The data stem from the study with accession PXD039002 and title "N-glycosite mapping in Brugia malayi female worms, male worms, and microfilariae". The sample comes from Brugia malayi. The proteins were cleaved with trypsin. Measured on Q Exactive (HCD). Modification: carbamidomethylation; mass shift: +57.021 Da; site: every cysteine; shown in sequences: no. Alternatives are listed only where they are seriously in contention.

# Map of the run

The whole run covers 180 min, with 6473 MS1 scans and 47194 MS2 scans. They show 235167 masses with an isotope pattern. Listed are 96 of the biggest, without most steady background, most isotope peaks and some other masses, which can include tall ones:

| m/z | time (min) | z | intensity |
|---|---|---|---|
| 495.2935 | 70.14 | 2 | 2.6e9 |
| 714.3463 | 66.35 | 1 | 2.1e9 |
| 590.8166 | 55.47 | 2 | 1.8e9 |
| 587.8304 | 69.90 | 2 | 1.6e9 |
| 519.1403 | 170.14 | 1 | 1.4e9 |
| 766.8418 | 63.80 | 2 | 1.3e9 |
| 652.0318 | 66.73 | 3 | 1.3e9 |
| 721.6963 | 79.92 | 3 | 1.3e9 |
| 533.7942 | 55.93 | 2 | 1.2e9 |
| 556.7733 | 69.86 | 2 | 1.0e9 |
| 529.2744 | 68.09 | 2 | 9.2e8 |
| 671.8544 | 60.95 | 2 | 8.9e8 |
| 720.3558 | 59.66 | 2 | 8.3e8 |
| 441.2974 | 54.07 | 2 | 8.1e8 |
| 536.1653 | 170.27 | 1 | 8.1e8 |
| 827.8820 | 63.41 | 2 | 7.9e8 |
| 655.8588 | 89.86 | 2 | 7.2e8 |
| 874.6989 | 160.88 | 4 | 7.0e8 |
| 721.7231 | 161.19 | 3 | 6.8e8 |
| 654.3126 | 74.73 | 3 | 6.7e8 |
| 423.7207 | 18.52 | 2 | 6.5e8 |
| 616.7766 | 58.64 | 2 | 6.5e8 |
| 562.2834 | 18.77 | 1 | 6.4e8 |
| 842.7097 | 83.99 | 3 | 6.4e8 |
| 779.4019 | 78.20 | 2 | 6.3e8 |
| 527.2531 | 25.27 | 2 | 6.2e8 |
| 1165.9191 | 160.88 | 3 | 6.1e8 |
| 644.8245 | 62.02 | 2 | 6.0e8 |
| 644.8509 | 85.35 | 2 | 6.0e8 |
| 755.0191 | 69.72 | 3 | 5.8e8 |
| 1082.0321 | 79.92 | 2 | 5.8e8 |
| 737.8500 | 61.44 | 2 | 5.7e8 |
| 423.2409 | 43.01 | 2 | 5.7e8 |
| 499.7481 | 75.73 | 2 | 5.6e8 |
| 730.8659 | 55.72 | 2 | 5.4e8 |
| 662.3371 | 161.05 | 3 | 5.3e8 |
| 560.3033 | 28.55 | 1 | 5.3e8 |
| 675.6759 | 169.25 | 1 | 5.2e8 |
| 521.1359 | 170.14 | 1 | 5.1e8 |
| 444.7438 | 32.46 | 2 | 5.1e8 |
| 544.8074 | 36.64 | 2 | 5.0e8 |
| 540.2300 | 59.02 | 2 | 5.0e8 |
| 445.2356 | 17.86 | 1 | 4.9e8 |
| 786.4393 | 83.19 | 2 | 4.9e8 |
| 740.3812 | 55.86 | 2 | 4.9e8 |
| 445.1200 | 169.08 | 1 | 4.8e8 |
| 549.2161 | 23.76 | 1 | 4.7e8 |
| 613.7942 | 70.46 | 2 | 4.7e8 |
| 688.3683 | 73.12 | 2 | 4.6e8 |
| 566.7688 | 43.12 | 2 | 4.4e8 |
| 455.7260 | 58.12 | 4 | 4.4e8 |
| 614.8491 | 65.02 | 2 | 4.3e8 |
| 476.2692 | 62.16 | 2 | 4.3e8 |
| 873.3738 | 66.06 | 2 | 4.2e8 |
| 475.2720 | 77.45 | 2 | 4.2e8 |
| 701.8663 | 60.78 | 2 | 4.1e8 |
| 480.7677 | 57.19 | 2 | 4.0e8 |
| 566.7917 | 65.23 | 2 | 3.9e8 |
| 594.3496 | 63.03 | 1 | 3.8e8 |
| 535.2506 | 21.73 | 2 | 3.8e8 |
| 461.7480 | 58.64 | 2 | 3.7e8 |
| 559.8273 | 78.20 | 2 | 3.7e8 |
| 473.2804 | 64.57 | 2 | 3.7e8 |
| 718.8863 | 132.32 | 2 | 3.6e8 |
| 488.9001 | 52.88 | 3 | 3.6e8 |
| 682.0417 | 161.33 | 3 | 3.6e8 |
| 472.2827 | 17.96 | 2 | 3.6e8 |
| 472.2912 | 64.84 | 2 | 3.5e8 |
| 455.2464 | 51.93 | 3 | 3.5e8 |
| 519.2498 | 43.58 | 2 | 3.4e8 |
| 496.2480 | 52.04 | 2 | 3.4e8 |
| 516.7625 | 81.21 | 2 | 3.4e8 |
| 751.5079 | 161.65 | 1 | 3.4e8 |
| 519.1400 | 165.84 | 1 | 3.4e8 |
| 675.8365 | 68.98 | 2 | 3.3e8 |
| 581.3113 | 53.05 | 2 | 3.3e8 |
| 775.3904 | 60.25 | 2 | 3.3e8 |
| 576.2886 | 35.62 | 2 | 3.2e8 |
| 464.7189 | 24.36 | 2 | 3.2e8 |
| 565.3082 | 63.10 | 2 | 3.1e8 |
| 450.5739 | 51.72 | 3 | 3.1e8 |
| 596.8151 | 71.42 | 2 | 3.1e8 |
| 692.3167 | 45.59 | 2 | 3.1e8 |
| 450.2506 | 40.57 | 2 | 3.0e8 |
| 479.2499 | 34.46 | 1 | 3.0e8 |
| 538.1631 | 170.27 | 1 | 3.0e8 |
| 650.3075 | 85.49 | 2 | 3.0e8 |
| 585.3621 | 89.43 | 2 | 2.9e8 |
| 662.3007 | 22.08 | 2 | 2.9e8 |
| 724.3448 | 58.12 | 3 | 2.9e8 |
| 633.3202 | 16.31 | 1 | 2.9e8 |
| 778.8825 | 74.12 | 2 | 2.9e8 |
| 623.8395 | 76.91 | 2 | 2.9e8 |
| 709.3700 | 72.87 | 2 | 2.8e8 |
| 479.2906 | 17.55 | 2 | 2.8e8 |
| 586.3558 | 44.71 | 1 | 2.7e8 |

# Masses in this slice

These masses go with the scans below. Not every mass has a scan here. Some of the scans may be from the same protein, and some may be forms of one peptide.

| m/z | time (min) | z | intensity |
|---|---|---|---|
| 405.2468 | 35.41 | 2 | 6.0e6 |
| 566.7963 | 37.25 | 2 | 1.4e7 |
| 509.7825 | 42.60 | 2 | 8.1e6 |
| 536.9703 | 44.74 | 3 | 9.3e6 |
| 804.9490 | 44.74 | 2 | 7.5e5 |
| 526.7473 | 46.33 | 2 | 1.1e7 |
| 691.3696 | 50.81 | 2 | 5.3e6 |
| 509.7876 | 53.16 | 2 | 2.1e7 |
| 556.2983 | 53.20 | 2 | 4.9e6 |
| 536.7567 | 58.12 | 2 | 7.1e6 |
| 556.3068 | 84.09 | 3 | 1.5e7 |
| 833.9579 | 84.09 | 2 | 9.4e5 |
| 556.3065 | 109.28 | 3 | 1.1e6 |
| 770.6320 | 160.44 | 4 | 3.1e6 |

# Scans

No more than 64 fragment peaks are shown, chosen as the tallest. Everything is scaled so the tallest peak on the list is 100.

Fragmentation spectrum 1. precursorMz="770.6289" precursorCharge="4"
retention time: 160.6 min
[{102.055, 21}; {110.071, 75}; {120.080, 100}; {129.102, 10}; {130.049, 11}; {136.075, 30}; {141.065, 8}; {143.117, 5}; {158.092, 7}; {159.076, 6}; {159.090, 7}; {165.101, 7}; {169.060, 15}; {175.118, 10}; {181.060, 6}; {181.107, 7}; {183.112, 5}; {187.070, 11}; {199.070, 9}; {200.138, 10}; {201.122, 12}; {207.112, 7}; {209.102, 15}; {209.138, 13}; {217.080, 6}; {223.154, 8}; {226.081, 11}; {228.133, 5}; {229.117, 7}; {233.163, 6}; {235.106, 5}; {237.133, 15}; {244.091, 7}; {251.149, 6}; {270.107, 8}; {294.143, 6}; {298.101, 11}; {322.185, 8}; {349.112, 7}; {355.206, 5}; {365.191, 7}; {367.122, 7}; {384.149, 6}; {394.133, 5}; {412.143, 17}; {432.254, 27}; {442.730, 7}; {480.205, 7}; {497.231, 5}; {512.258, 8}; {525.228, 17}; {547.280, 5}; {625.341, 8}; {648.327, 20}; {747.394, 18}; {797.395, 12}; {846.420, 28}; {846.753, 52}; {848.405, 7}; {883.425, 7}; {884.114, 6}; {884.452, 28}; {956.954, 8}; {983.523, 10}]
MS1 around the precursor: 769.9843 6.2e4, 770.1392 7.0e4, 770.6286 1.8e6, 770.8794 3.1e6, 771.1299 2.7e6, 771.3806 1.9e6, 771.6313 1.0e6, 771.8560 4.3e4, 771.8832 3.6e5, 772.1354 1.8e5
Leading candidate: EGENIFGVAHIFASFNDTFVHVTDLSGR
Chance of being right: 90%
Source protein: Ribosomal protein S14 (bma-rps-14, A0A1S0QIB0)
Annotated peaks: 102.055 [a(1)], 110.071 [immonium H], 120.080 [immonium F], 158.092 [y(1)-NH3], 159.076 [a(2)], 169.060 [b(2)-H2O], 175.118 [y(1)], 181.107 [internal-AH-CO], 183.112 [internal-VT-H2O], 187.070 [b(2)], 199.070 [internal-DT-H2O], 200.138 [internal-NI-CO], 201.122 [internal-VT], 207.112 [internal-SF-CO], 209.102 [internal-AH], 209.138 [internal-VH-CO], 217.080 [internal-DT], 223.154 [internal-HI-CO], 226.081 [internal-EN-H2O], 228.133 [internal-NI], 229.117 [internal-DL], 235.106 [internal-SF], 237.133 [internal-VH], 244.091 [internal-EN], 251.149 [internal-HI], 298.101 [b(3)-H2O], 322.185 [internal-AHI], 365.191 [internal-GVAH], 412.143 [b(4)-H2O], 432.254 [y(4)], 442.730 [y(8)^2+], 525.228 [b(5)-H2O], 547.280 [y(5)], 648.327 [y(6)], 747.394 [y(7)], 797.395 [y(22)^3+], 846.420 [y(23)^3+], 846.753 [y(23)^3+ isotope], 883.425 [y(16)^2+], 884.114 [y(24)^3+], 884.452 [y(8)], 956.954 [y(17)^2+], 983.523 [y(9)]

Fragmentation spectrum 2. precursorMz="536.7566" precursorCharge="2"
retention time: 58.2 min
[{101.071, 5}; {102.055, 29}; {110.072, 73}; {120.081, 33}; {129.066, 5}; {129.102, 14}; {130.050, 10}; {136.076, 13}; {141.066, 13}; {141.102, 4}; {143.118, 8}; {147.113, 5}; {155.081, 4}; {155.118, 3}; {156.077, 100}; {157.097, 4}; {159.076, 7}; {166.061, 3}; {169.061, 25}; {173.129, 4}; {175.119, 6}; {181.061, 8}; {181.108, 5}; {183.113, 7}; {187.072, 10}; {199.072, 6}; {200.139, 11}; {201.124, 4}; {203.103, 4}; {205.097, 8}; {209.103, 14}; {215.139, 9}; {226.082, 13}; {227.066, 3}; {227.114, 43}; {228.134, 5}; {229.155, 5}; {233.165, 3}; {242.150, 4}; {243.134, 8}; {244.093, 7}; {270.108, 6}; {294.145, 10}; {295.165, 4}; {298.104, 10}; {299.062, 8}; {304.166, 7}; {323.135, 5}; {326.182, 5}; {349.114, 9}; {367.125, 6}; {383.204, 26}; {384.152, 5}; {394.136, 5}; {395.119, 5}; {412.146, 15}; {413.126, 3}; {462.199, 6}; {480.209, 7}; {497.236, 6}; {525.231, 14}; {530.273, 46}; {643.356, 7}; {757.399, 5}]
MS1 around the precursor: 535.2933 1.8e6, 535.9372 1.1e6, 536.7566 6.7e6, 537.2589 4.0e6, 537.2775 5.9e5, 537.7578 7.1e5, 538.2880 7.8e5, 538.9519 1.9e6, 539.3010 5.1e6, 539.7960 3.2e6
Leading candidate: EGENIFGVAH
Chance of being right: 99%
Source protein: Ribosomal protein S14 (bma-rps-14, A0A1S0QIB0)
Annotated peaks: 102.055 [a(1)], 110.072 [immonium H], 120.081 [immonium F], 129.102 [internal-GV-CO], 156.077 [y(1)], 157.097 [internal-GV], 159.076 [a(2)], 169.061 [b(2)-H2O], 187.072 [b(2)], 200.139 [internal-NI-CO], 205.097 [internal-FG], 209.103 [y(2)-H2O], 226.082 [internal-EN-H2O], 227.114 [y(2)], 228.134 [internal-NI], 244.093 [internal-EN], 298.104 [b(3)-H2O], 304.166 [internal-FGV], 326.182 [y(3)], 383.204 [y(4)], 412.146 [b(4)-H2O], 413.126 [b(4)-NH3], 525.231 [b(5)-H2O], 530.273 [y(5)], 643.356 [y(6)], 757.399 [y(7)]

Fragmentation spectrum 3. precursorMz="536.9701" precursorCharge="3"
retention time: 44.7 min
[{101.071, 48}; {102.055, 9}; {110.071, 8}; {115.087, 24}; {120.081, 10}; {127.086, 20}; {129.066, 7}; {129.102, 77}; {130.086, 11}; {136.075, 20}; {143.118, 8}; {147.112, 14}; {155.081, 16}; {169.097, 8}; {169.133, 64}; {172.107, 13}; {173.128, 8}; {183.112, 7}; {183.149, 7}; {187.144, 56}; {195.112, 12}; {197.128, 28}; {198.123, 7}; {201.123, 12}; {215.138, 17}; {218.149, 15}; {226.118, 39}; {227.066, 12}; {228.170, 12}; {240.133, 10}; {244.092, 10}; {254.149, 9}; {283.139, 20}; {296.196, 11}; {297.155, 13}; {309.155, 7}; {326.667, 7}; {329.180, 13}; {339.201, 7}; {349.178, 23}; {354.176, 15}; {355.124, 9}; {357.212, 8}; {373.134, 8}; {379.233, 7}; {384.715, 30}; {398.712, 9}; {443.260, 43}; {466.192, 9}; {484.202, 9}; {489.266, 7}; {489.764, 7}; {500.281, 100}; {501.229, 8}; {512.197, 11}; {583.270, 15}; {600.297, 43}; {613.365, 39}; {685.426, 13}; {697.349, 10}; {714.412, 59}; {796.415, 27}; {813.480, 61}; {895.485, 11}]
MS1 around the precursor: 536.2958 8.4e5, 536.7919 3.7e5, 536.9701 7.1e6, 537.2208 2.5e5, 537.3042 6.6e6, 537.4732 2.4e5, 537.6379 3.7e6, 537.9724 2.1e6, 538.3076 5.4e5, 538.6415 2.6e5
Leading candidate: VKEDQPVVTLGPQAK
Chance of being right: 99%
Source protein: Ribosomal protein S14 (bma-rps-14, A0A1S0QIB0)
Annotated peaks: 101.071 [immonium Q], 102.055 [immonium E], 127.086 [internal-GP-CO], 129.102 [y(1)-H2O], 130.086 [y(1)-NH3], 147.112 [y(1)], 155.081 [internal-GP], 169.133 [internal-PV-CO], 187.144 [internal-TL-CO], 197.128 [internal-PV], 198.123 [internal-QP-CO], 201.123 [y(2)-NH3], 215.138 [internal-TL], 218.149 [y(2)], 226.118 [internal-QP], 228.170 [b(2)], 244.092 [internal-DQ], 283.139 [internal-GPQ], 296.196 [internal-PVV], 297.155 [internal-PQA], 329.180 [y(3)-NH3], 339.201 [b(3)-H2O], 349.178 [b(6)^2+], 354.176 [internal-GPQA], 355.124 [internal-EDQ-H2O], 357.212 [b(3)], 373.134 [internal-EDQ], 398.712 [b(7)^2+], 443.260 [y(4)], 489.764 [b(9)-H2O^2+], 500.281 [y(5)], 501.229 [internal-KEDQ], 583.270 [b(5)-NH3], 600.297 [b(5)], 613.365 [y(6)], 697.349 [b(6)], 714.412 [y(7)], 796.415 [b(7)], 813.480 [y(8)], 895.485 [b(8)]

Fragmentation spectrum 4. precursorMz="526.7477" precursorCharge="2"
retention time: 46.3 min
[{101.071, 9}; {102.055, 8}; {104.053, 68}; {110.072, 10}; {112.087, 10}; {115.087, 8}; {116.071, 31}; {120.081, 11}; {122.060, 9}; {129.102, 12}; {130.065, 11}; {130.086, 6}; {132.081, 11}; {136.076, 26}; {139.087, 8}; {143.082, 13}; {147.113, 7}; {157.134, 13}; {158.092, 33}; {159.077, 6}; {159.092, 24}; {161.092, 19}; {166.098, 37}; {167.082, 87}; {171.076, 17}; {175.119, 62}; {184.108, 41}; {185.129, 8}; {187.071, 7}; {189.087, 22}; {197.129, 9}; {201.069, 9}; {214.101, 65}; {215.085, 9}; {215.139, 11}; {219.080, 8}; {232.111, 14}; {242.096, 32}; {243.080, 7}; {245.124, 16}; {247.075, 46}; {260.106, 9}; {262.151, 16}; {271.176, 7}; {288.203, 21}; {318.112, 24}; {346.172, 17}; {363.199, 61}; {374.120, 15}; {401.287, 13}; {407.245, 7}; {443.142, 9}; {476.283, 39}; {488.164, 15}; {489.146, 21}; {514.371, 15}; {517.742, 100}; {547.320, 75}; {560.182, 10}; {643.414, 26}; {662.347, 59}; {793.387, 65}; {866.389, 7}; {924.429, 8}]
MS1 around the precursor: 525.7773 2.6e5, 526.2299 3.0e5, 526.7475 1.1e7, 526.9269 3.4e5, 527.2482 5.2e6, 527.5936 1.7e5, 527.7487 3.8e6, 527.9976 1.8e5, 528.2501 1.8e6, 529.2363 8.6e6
Leading candidate: QMMDAITSR
Chance of being right: 99%
Source protein: Bm4859 (Bm4859, A0A0H5S6W4)
Annotated peaks: 101.071 [a(1)], 104.053 [immonium M], 112.087 [immonium R-NH3], 157.134 [internal-AI-CO], 158.092 [y(1)-NH3], 159.077 [internal-DA-CO], 161.092 [internal-TS-CO], 171.076 [internal-TS-H2O], 175.119 [y(1)], 185.129 [internal-AI], 187.071 [internal-DA], 189.087 [internal-TS], 197.129 [internal-IT-H2O], 215.139 [internal-IT], 219.080 [internal-MD-CO], 232.111 [a(2)], 242.096 [b(2)-H2O], 243.080 [b(2)-NH3], 245.124 [y(2)-NH3], 247.075 [internal-MD], 260.106 [b(2)], 262.151 [y(2)], 318.112 [internal-MDA], 346.172 [y(3)-NH3], 363.199 [y(3)], 374.120 [b(3)-NH3], 476.283 [y(4)], 488.164 [b(4)-H2O], 489.146 [b(4)-NH3], 517.742 [parent-H2O^2+], 547.320 [y(5)], 560.182 [b(5)-NH3], 662.347 [y(6)], 793.387 [y(7)], 924.429 [y(8)]

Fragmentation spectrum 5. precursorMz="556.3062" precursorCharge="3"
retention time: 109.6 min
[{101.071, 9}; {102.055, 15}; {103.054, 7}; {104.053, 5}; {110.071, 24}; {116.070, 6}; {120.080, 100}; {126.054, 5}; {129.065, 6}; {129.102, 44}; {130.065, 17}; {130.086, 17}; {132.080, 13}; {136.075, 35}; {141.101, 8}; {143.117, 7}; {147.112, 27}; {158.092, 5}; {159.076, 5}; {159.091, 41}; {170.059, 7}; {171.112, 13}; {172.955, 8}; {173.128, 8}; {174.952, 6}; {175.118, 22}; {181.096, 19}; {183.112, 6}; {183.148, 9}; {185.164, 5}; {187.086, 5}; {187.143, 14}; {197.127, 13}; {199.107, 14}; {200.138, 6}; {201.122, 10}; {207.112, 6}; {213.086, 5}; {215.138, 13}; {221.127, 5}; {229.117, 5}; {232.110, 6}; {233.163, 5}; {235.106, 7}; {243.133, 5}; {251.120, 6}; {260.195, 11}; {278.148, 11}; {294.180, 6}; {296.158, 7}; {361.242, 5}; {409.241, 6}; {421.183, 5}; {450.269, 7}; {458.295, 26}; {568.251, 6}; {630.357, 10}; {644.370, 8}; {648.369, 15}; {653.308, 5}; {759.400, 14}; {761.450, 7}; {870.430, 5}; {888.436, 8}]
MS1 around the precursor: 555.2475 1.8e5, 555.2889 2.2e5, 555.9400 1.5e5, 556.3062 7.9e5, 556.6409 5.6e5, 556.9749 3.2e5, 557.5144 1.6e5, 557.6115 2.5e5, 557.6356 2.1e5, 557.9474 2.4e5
Leading candidate: ELKPPTLEDWPTIK
Chance of being right: 99%
Source protein: Bm4859 (Bm4859, A0A0H5S6W4)
Annotated peaks: 102.055 [a(1)], 129.102 [y(1)-H2O], 130.086 [y(1)-NH3], 147.112 [y(1)], 159.091 [immonium W], 215.138 [a(2)], 243.133 [b(2)], 260.195 [y(2)], 278.148 [internal-PPT-H2O], 296.158 [internal-PPT], 361.242 [y(3)], 409.241 [internal-PPTL], 450.269 [b(4)-H2O], 458.295 [y(4)], 644.370 [y(5)], 648.369 [b(6)-H2O], 653.308 [internal-PPTLED], 759.400 [y(6)], 761.450 [b(7)-H2O], 870.430 [y(7)-H2O], 888.436 [y(7)]

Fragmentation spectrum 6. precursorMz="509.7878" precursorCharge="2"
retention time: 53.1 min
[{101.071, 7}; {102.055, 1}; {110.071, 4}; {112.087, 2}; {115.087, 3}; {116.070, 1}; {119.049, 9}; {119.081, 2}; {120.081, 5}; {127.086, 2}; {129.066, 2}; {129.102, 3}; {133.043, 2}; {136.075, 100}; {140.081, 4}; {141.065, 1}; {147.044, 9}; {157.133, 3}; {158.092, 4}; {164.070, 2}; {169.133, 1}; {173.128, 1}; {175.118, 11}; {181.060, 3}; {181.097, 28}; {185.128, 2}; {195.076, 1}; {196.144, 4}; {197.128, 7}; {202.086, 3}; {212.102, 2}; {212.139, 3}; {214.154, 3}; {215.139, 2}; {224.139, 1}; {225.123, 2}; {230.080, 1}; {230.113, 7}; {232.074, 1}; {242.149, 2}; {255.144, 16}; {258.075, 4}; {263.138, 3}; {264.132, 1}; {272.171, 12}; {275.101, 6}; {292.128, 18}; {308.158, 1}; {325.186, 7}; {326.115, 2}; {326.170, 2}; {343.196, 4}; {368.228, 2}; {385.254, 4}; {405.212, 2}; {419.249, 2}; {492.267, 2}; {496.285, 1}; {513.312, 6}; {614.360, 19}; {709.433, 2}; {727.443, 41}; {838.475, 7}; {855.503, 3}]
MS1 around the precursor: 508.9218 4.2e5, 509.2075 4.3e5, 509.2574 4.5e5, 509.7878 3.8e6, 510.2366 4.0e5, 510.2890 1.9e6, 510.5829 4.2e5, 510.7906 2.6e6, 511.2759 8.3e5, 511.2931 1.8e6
Leading candidate: YQLTQLPR
Chance of being right: 99%
Source protein: Bm4859 (Bm4859, A0A0H5S6W4)
Annotated peaks: 101.071 [immonium Q], 112.087 [immonium R-NH3], 136.075 [immonium Y], 158.092 [y(1)-NH3], 175.118 [y(1)], 197.128 [internal-LT-H2O], 212.102 [internal-TQ-H2O], 214.154 [internal-QL-CO], 215.139 [internal-LT], 230.113 [internal-TQ], 242.149 [internal-QL], 255.144 [y(2)-NH3], 264.132 [a(2)], 272.171 [y(2)], 275.101 [b(2)-NH3], 292.128 [b(2)], 325.186 [internal-QLT-H2O], 343.196 [internal-QLT], 368.228 [y(3)-NH3], 385.254 [y(3)], 405.212 [b(3)], 419.249 [y(7)-H2O^2+], 496.285 [y(4)-NH3], 513.312 [y(4)], 614.360 [y(5)], 709.433 [y(6)-H2O], 727.443 [y(6)], 838.475 [y(7)-NH3], 855.503 [y(7)]

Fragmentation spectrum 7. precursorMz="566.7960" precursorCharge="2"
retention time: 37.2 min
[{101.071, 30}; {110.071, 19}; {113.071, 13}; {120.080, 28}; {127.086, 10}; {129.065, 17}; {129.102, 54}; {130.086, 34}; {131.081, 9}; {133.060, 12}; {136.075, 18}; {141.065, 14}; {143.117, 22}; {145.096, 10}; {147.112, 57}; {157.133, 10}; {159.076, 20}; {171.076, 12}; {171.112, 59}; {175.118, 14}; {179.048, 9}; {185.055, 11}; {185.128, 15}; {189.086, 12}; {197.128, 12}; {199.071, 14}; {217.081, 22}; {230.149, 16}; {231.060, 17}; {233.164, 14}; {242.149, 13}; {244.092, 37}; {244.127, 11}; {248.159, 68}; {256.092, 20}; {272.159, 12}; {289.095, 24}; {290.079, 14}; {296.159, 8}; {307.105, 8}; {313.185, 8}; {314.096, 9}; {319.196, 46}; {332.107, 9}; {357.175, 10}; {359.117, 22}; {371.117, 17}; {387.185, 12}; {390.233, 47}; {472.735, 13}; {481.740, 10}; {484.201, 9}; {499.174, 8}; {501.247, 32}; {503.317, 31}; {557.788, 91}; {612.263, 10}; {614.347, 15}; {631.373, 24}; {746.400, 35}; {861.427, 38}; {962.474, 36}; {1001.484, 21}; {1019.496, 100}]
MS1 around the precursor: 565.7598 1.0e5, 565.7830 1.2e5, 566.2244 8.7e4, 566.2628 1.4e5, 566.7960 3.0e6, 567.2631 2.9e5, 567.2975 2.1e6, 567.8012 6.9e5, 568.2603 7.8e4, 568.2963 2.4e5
Leading candidate: IGTDDQLAATK
Chance of being right: 99%
Source protein: BMA-TTR-38 (Bma-ttr-38, A0A0J9XP21)
Annotated peaks: 101.071 [immonium Q], 129.102 [y(1)-H2O], 130.086 [y(1)-NH3], 131.081 [internal-GT-CO], 141.065 [internal-GT-H2O], 143.117 [a(2)], 147.112 [y(1)], 157.133 [internal-LA-CO], 159.076 [internal-GT], 171.112 [b(2)], 185.128 [internal-LA], 189.086 [internal-TD-CO], 199.071 [internal-TD-H2O], 217.081 [internal-TD], 230.149 [y(2)-H2O], 231.060 [internal-DD], 242.149 [internal-QL], 244.092 [internal-DQ], 244.127 [internal-AAT], 248.159 [y(2)], 272.159 [b(3)], 313.185 [internal-QLA], 314.096 [internal-TDD-H2O], 319.196 [y(3)], 332.107 [internal-TDD], 357.175 [internal-DQL], 359.117 [internal-DDQ], 387.185 [b(4)], 390.233 [y(4)], 472.735 [y(9)-H2O^2+], 481.740 [y(9)^2+], 484.201 [b(5)-H2O], 501.247 [y(10)-H2O^2+], 503.317 [y(5)], 557.788 [parent-H2O^2+], 612.263 [b(6)-H2O], 614.347 [y(6)-NH3], 631.373 [y(6)], 746.400 [y(7)], 861.427 [y(8)], 962.474 [y(9)], 1001.484 [y(10)-H2O], 1019.496 [y(10)]

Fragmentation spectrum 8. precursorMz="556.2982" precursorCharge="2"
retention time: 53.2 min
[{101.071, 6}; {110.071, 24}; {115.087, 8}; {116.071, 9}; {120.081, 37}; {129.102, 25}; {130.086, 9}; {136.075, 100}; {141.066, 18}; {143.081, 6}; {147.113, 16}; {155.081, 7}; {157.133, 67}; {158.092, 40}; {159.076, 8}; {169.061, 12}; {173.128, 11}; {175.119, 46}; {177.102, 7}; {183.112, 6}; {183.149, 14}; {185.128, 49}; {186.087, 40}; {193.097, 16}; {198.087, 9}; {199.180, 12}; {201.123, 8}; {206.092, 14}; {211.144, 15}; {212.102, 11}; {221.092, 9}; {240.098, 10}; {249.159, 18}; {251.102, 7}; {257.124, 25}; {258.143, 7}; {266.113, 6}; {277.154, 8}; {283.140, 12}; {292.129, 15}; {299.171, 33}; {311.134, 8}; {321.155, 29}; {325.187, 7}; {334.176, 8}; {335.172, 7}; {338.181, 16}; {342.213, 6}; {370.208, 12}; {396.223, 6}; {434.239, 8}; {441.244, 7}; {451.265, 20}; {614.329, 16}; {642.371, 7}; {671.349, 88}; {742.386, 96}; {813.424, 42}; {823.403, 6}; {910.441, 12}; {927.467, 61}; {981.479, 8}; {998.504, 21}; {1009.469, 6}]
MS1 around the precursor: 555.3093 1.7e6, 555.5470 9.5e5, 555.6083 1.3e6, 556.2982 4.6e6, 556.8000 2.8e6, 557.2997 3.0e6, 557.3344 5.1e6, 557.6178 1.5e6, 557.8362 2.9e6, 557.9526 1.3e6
Leading candidate: LANAAGYLYR
Chance of being right: 99%
Source protein: Bm4859 (Bm4859, A0A0H5S6W4)
Annotated peaks: 115.087 [internal-AA-CO], 136.075 [immonium Y], 143.081 [internal-AA], 157.133 [a(2)], 158.092 [y(1)-NH3], 175.119 [y(1)], 185.128 [b(2)], 186.087 [internal-AN], 193.097 [internal-GY-CO], 221.092 [internal-GY], 249.159 [internal-YL-CO], 257.124 [internal-ANA], 277.154 [internal-YL], 292.129 [internal-AGY], 299.171 [b(3)], 321.155 [y(2)-NH3], 334.176 [internal-GYL], 338.181 [y(2)], 342.213 [a(4)], 370.208 [b(4)], 434.239 [y(3)-NH3], 441.244 [b(5)], 451.265 [y(3)], 614.329 [y(4)], 671.349 [y(5)], 742.386 [y(6)], 813.424 [y(7)], 910.441 [y(8)-NH3], 927.467 [y(8)], 981.479 [y(9)-NH3], 998.504 [y(9)]

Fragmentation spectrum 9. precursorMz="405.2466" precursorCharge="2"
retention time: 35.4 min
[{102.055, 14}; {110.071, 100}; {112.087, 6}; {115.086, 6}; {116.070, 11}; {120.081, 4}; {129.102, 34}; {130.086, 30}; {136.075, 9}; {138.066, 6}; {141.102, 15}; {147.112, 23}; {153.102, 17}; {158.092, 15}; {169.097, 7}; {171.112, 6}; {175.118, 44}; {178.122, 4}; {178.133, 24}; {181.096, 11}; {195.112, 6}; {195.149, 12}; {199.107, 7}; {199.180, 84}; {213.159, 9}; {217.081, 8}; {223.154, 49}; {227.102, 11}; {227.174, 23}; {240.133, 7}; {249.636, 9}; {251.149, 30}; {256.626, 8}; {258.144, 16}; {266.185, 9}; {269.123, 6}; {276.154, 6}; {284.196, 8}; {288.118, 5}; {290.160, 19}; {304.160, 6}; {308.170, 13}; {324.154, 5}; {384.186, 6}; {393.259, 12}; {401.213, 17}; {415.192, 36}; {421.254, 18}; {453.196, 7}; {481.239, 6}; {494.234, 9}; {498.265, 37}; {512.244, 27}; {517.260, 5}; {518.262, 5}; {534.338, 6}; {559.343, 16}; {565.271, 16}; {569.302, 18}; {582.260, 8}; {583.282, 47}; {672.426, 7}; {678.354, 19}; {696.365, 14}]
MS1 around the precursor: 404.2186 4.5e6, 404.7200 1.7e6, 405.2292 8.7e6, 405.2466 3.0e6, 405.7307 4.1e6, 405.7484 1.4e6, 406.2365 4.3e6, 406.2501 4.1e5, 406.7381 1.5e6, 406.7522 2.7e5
Leading candidate: HIGLIEK
Chance of being right: 99%
Source protein: Bm4859 (Bm4859, A0A0H5S6W4)
Annotated peaks: 102.055 [immonium E], 110.071 [immonium H], 129.102 [y(1)-H2O], 130.086 [y(1)-NH3], 147.112 [y(1)], 223.154 [a(2)], 251.149 [b(2)], 258.144 [y(2)-H2O], 276.154 [y(2)], 284.196 [internal-IGL], 290.160 [b(3)-H2O], 308.170 [b(3)], 393.259 [a(4)], 421.254 [b(4)], 534.338 [b(5)], 559.343 [y(5)], 672.426 [y(6)]

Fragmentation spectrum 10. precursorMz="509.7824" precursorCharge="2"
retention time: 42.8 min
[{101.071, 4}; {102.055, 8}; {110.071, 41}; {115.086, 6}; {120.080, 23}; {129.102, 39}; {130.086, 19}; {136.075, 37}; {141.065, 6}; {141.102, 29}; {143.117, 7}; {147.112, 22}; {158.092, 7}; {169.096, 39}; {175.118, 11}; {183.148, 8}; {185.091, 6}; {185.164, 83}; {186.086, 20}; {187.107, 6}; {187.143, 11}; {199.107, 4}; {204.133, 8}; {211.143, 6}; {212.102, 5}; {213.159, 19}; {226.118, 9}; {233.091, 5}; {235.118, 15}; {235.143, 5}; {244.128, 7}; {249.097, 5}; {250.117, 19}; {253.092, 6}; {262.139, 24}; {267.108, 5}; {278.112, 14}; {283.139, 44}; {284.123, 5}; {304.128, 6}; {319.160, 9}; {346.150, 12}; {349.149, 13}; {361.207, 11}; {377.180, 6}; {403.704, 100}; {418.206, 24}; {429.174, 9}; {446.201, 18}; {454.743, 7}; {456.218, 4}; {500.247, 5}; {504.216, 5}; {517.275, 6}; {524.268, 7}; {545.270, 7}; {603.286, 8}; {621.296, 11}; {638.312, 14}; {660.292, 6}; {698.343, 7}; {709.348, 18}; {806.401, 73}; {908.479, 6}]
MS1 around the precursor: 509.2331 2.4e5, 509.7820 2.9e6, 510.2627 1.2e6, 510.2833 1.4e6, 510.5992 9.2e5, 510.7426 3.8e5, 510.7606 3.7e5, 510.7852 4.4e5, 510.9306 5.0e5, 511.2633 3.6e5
Leading candidate: IVPANYVDK
Chance of being right: 99%
Source protein: Bm4859 (Bm4859, A0A0H5S6W4)
Annotated peaks: 129.102 [y(1)-H2O], 130.086 [y(1)-NH3], 136.075 [immonium Y], 141.102 [internal-PA-CO], 147.112 [y(1)], 158.092 [internal-AN-CO], 169.096 [internal-PA], 185.164 [a(2)], 186.086 [internal-AN], 213.159 [b(2)], 244.128 [y(2)-H2O], 250.117 [internal-NY-CO], 262.139 [y(2)], 278.112 [internal-NY], 283.139 [internal-PAN], 349.149 [internal-ANY], 361.207 [y(3)], 377.180 [internal-NYV], 403.704 [y(7)^2+], 446.201 [internal-PANY], 524.268 [y(4)], 545.270 [internal-PANYV], 638.312 [y(5)], 660.292 [internal-PANYVD], 709.348 [y(6)], 806.401 [y(7)]

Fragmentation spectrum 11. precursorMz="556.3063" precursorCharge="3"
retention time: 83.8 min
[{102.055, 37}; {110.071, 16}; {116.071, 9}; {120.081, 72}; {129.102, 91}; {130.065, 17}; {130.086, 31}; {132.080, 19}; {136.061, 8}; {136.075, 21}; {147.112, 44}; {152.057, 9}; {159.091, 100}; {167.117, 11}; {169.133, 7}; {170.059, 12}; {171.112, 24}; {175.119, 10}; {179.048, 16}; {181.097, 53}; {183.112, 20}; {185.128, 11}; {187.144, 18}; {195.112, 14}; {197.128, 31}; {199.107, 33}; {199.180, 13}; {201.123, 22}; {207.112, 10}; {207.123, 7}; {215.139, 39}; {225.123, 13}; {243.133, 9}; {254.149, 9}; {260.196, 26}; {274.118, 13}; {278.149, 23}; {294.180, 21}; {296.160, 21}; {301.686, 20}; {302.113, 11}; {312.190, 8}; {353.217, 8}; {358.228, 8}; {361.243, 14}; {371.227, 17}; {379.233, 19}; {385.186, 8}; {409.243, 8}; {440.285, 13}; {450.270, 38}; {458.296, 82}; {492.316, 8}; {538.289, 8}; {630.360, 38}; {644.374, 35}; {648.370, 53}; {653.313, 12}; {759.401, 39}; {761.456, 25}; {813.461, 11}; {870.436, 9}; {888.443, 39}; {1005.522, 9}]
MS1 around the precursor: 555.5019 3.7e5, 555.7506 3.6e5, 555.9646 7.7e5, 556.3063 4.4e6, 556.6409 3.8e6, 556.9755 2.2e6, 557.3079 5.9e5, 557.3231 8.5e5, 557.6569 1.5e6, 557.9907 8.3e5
Same precursor as scan 5, but 26 min earlier. The peaks in common include scan 5's b(2), y(1), y(2), y(3), y(4), y(5), y(6) and y(7).
Leading candidate: ELKPPTLEDWPTIK
Chance of being right: 99%
Source protein: Bm4859 (Bm4859, A0A0H5S6W4)
Annotated peaks: 102.055 [a(1)], 129.102 [y(1)-H2O], 130.086 [y(1)-NH3], 147.112 [y(1)], 159.091 [immonium W], 167.117 [internal-PP-CO], 171.112 [internal-PT-CO], 181.097 [internal-PT-H2O], 195.112 [internal-PP], 199.107 [internal-PT], 215.139 [a(2)], 225.123 [b(2)-H2O], 243.133 [b(2)], 260.196 [y(2)], 274.118 [internal-DW-CO], 278.149 [internal-PPT-H2O], 294.180 [internal-PTL-H2O], 296.160 [internal-PPT], 302.113 [internal-DW], 312.190 [internal-PTL], 353.217 [b(3)-H2O], 361.243 [y(3)], 371.227 [b(3)], 385.186 [internal-WPT], 409.243 [internal-PPTL], 440.285 [y(4)-H2O], 450.270 [b(4)-H2O], 458.296 [y(4)], 538.289 [internal-PPTLE], 644.374 [y(5)], 648.370 [b(6)-H2O], 653.313 [internal-PPTLED], 759.401 [y(6)], 761.456 [b(7)-H2O], 870.436 [y(7)-H2O], 888.443 [y(7)], 1005.522 [b(9)-H2O]

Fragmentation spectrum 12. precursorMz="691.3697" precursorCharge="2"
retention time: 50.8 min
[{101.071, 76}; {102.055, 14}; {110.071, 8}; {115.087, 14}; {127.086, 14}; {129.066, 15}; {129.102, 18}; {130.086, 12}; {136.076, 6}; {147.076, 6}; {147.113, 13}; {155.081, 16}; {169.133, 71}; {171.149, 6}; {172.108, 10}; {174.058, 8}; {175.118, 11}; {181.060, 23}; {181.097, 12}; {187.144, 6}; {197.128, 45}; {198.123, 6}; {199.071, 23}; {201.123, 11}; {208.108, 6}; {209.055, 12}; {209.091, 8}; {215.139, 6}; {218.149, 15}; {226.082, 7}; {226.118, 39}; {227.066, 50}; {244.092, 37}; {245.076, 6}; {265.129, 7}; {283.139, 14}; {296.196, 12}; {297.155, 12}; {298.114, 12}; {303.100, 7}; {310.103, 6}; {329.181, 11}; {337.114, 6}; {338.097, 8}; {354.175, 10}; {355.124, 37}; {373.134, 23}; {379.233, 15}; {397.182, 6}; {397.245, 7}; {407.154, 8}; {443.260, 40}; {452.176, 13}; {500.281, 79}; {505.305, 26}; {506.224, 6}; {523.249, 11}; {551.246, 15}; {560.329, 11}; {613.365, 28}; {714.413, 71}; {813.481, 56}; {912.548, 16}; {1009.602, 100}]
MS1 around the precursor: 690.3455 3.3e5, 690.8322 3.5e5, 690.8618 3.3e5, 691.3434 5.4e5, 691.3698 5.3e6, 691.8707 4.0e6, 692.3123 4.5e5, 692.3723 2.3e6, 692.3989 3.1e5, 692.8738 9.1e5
Relative to scan 3, this peptide measures about 227.16 Da lighter. Shared peaks include that scan's y(1), y(2), y(4), y(5), y(6), y(7) and y(8). Moved by the same mass: scan 3's b(5) to 373.134 (b(3) here).
Leading candidate: EDQPVVTLGPQAK
Chance of being right: 99%
Source protein: Ribosomal protein S14 (bma-rps-14, A0A1S0QIB0)
Annotated peaks: 101.071 [immonium Q], 102.055 [a(1)], 127.086 [internal-GP-CO], 129.102 [y(1)-H2O], 130.086 [y(1)-NH3], 147.113 [y(1)], 155.081 [internal-GP], 169.133 [internal-PV-CO], 187.144 [internal-TL-CO], 197.128 [internal-PV], 198.123 [internal-QP-CO], 201.123 [y(2)-NH3], 215.139 [internal-TL], 218.149 [y(2)], 226.118 [internal-QP], 227.066 [b(2)-H2O], 244.092 [internal-DQ], 245.076 [b(2)], 283.139 [internal-GPQ], 296.196 [internal-PVV], 297.155 [internal-PQA], 329.181 [y(3)-NH3], 354.175 [internal-GPQA], 355.124 [b(3)-H2O], 373.134 [b(3)], 397.245 [internal-PVVT], 443.260 [y(4)], 452.176 [b(4)-H2O], 500.281 [y(5)], 505.305 [y(10)^2+], 551.246 [b(5)-H2O], 560.329 [y(11)-H2O^2+], 613.365 [y(6)], 714.413 [y(7)], 813.481 [y(8)], 912.548 [y(9)], 1009.602 [y(10)]

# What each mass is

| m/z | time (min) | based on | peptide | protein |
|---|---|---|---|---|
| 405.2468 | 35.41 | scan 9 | HIGLIEK | Bm4859 (A0A0H5S6W4) |
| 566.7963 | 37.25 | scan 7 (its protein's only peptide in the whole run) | IGTDDQLAATK | Bma-ttr-38 (rests on one peptide) |
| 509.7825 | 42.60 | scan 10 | IVPANYVDK | Bm4859 (A0A0H5S6W4) |
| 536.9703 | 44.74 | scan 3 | VKEDQPVVTLGPQAK | bma-rps-14 |
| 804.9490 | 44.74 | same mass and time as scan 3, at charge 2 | VKEDQPVVTLGPQAK | bma-rps-14 |
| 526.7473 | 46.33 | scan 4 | QMMDAITSR | Bm4859 (A0A0H5S6W4) |
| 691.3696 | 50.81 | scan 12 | EDQPVVTLGPQAK | bma-rps-14 |
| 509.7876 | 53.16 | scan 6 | YQLTQLPR | Bm4859 (A0A0H5S6W4) |
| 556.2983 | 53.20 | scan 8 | LANAAGYLYR | Bm4859 (A0A0H5S6W4) |
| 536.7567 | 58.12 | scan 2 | EGENIFGVAH | bma-rps-14 |
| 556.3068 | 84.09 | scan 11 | ELKPPTLEDWPTIK | Bm4859 (A0A0H5S6W4) |
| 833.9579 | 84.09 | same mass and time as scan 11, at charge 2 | ELKPPTLEDWPTIK | Bm4859 (A0A0H5S6W4) |
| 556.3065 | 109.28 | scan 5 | ELKPPTLEDWPTIK | Bm4859 (A0A0H5S6W4) |
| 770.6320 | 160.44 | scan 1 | EGENIFGVAHIFASFNDTFVHVTDLSGR | bma-rps-14 |

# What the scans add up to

- Scans 1, 2, 3 and 12: 4 peptides of Ribosomal protein S14 (bma-rps-14, A0A1S0QIB0). These scans cover residues 8-50 of its 151 residues.
- Scans 4, 5, 6, 8, 9, 10 and 11: 6 peptides of Bm4859 (Bm4859, A0A0H5S6W4). These scans cover residues 4-28, 40-53, 58-66 and 105-113 of its 133 residues.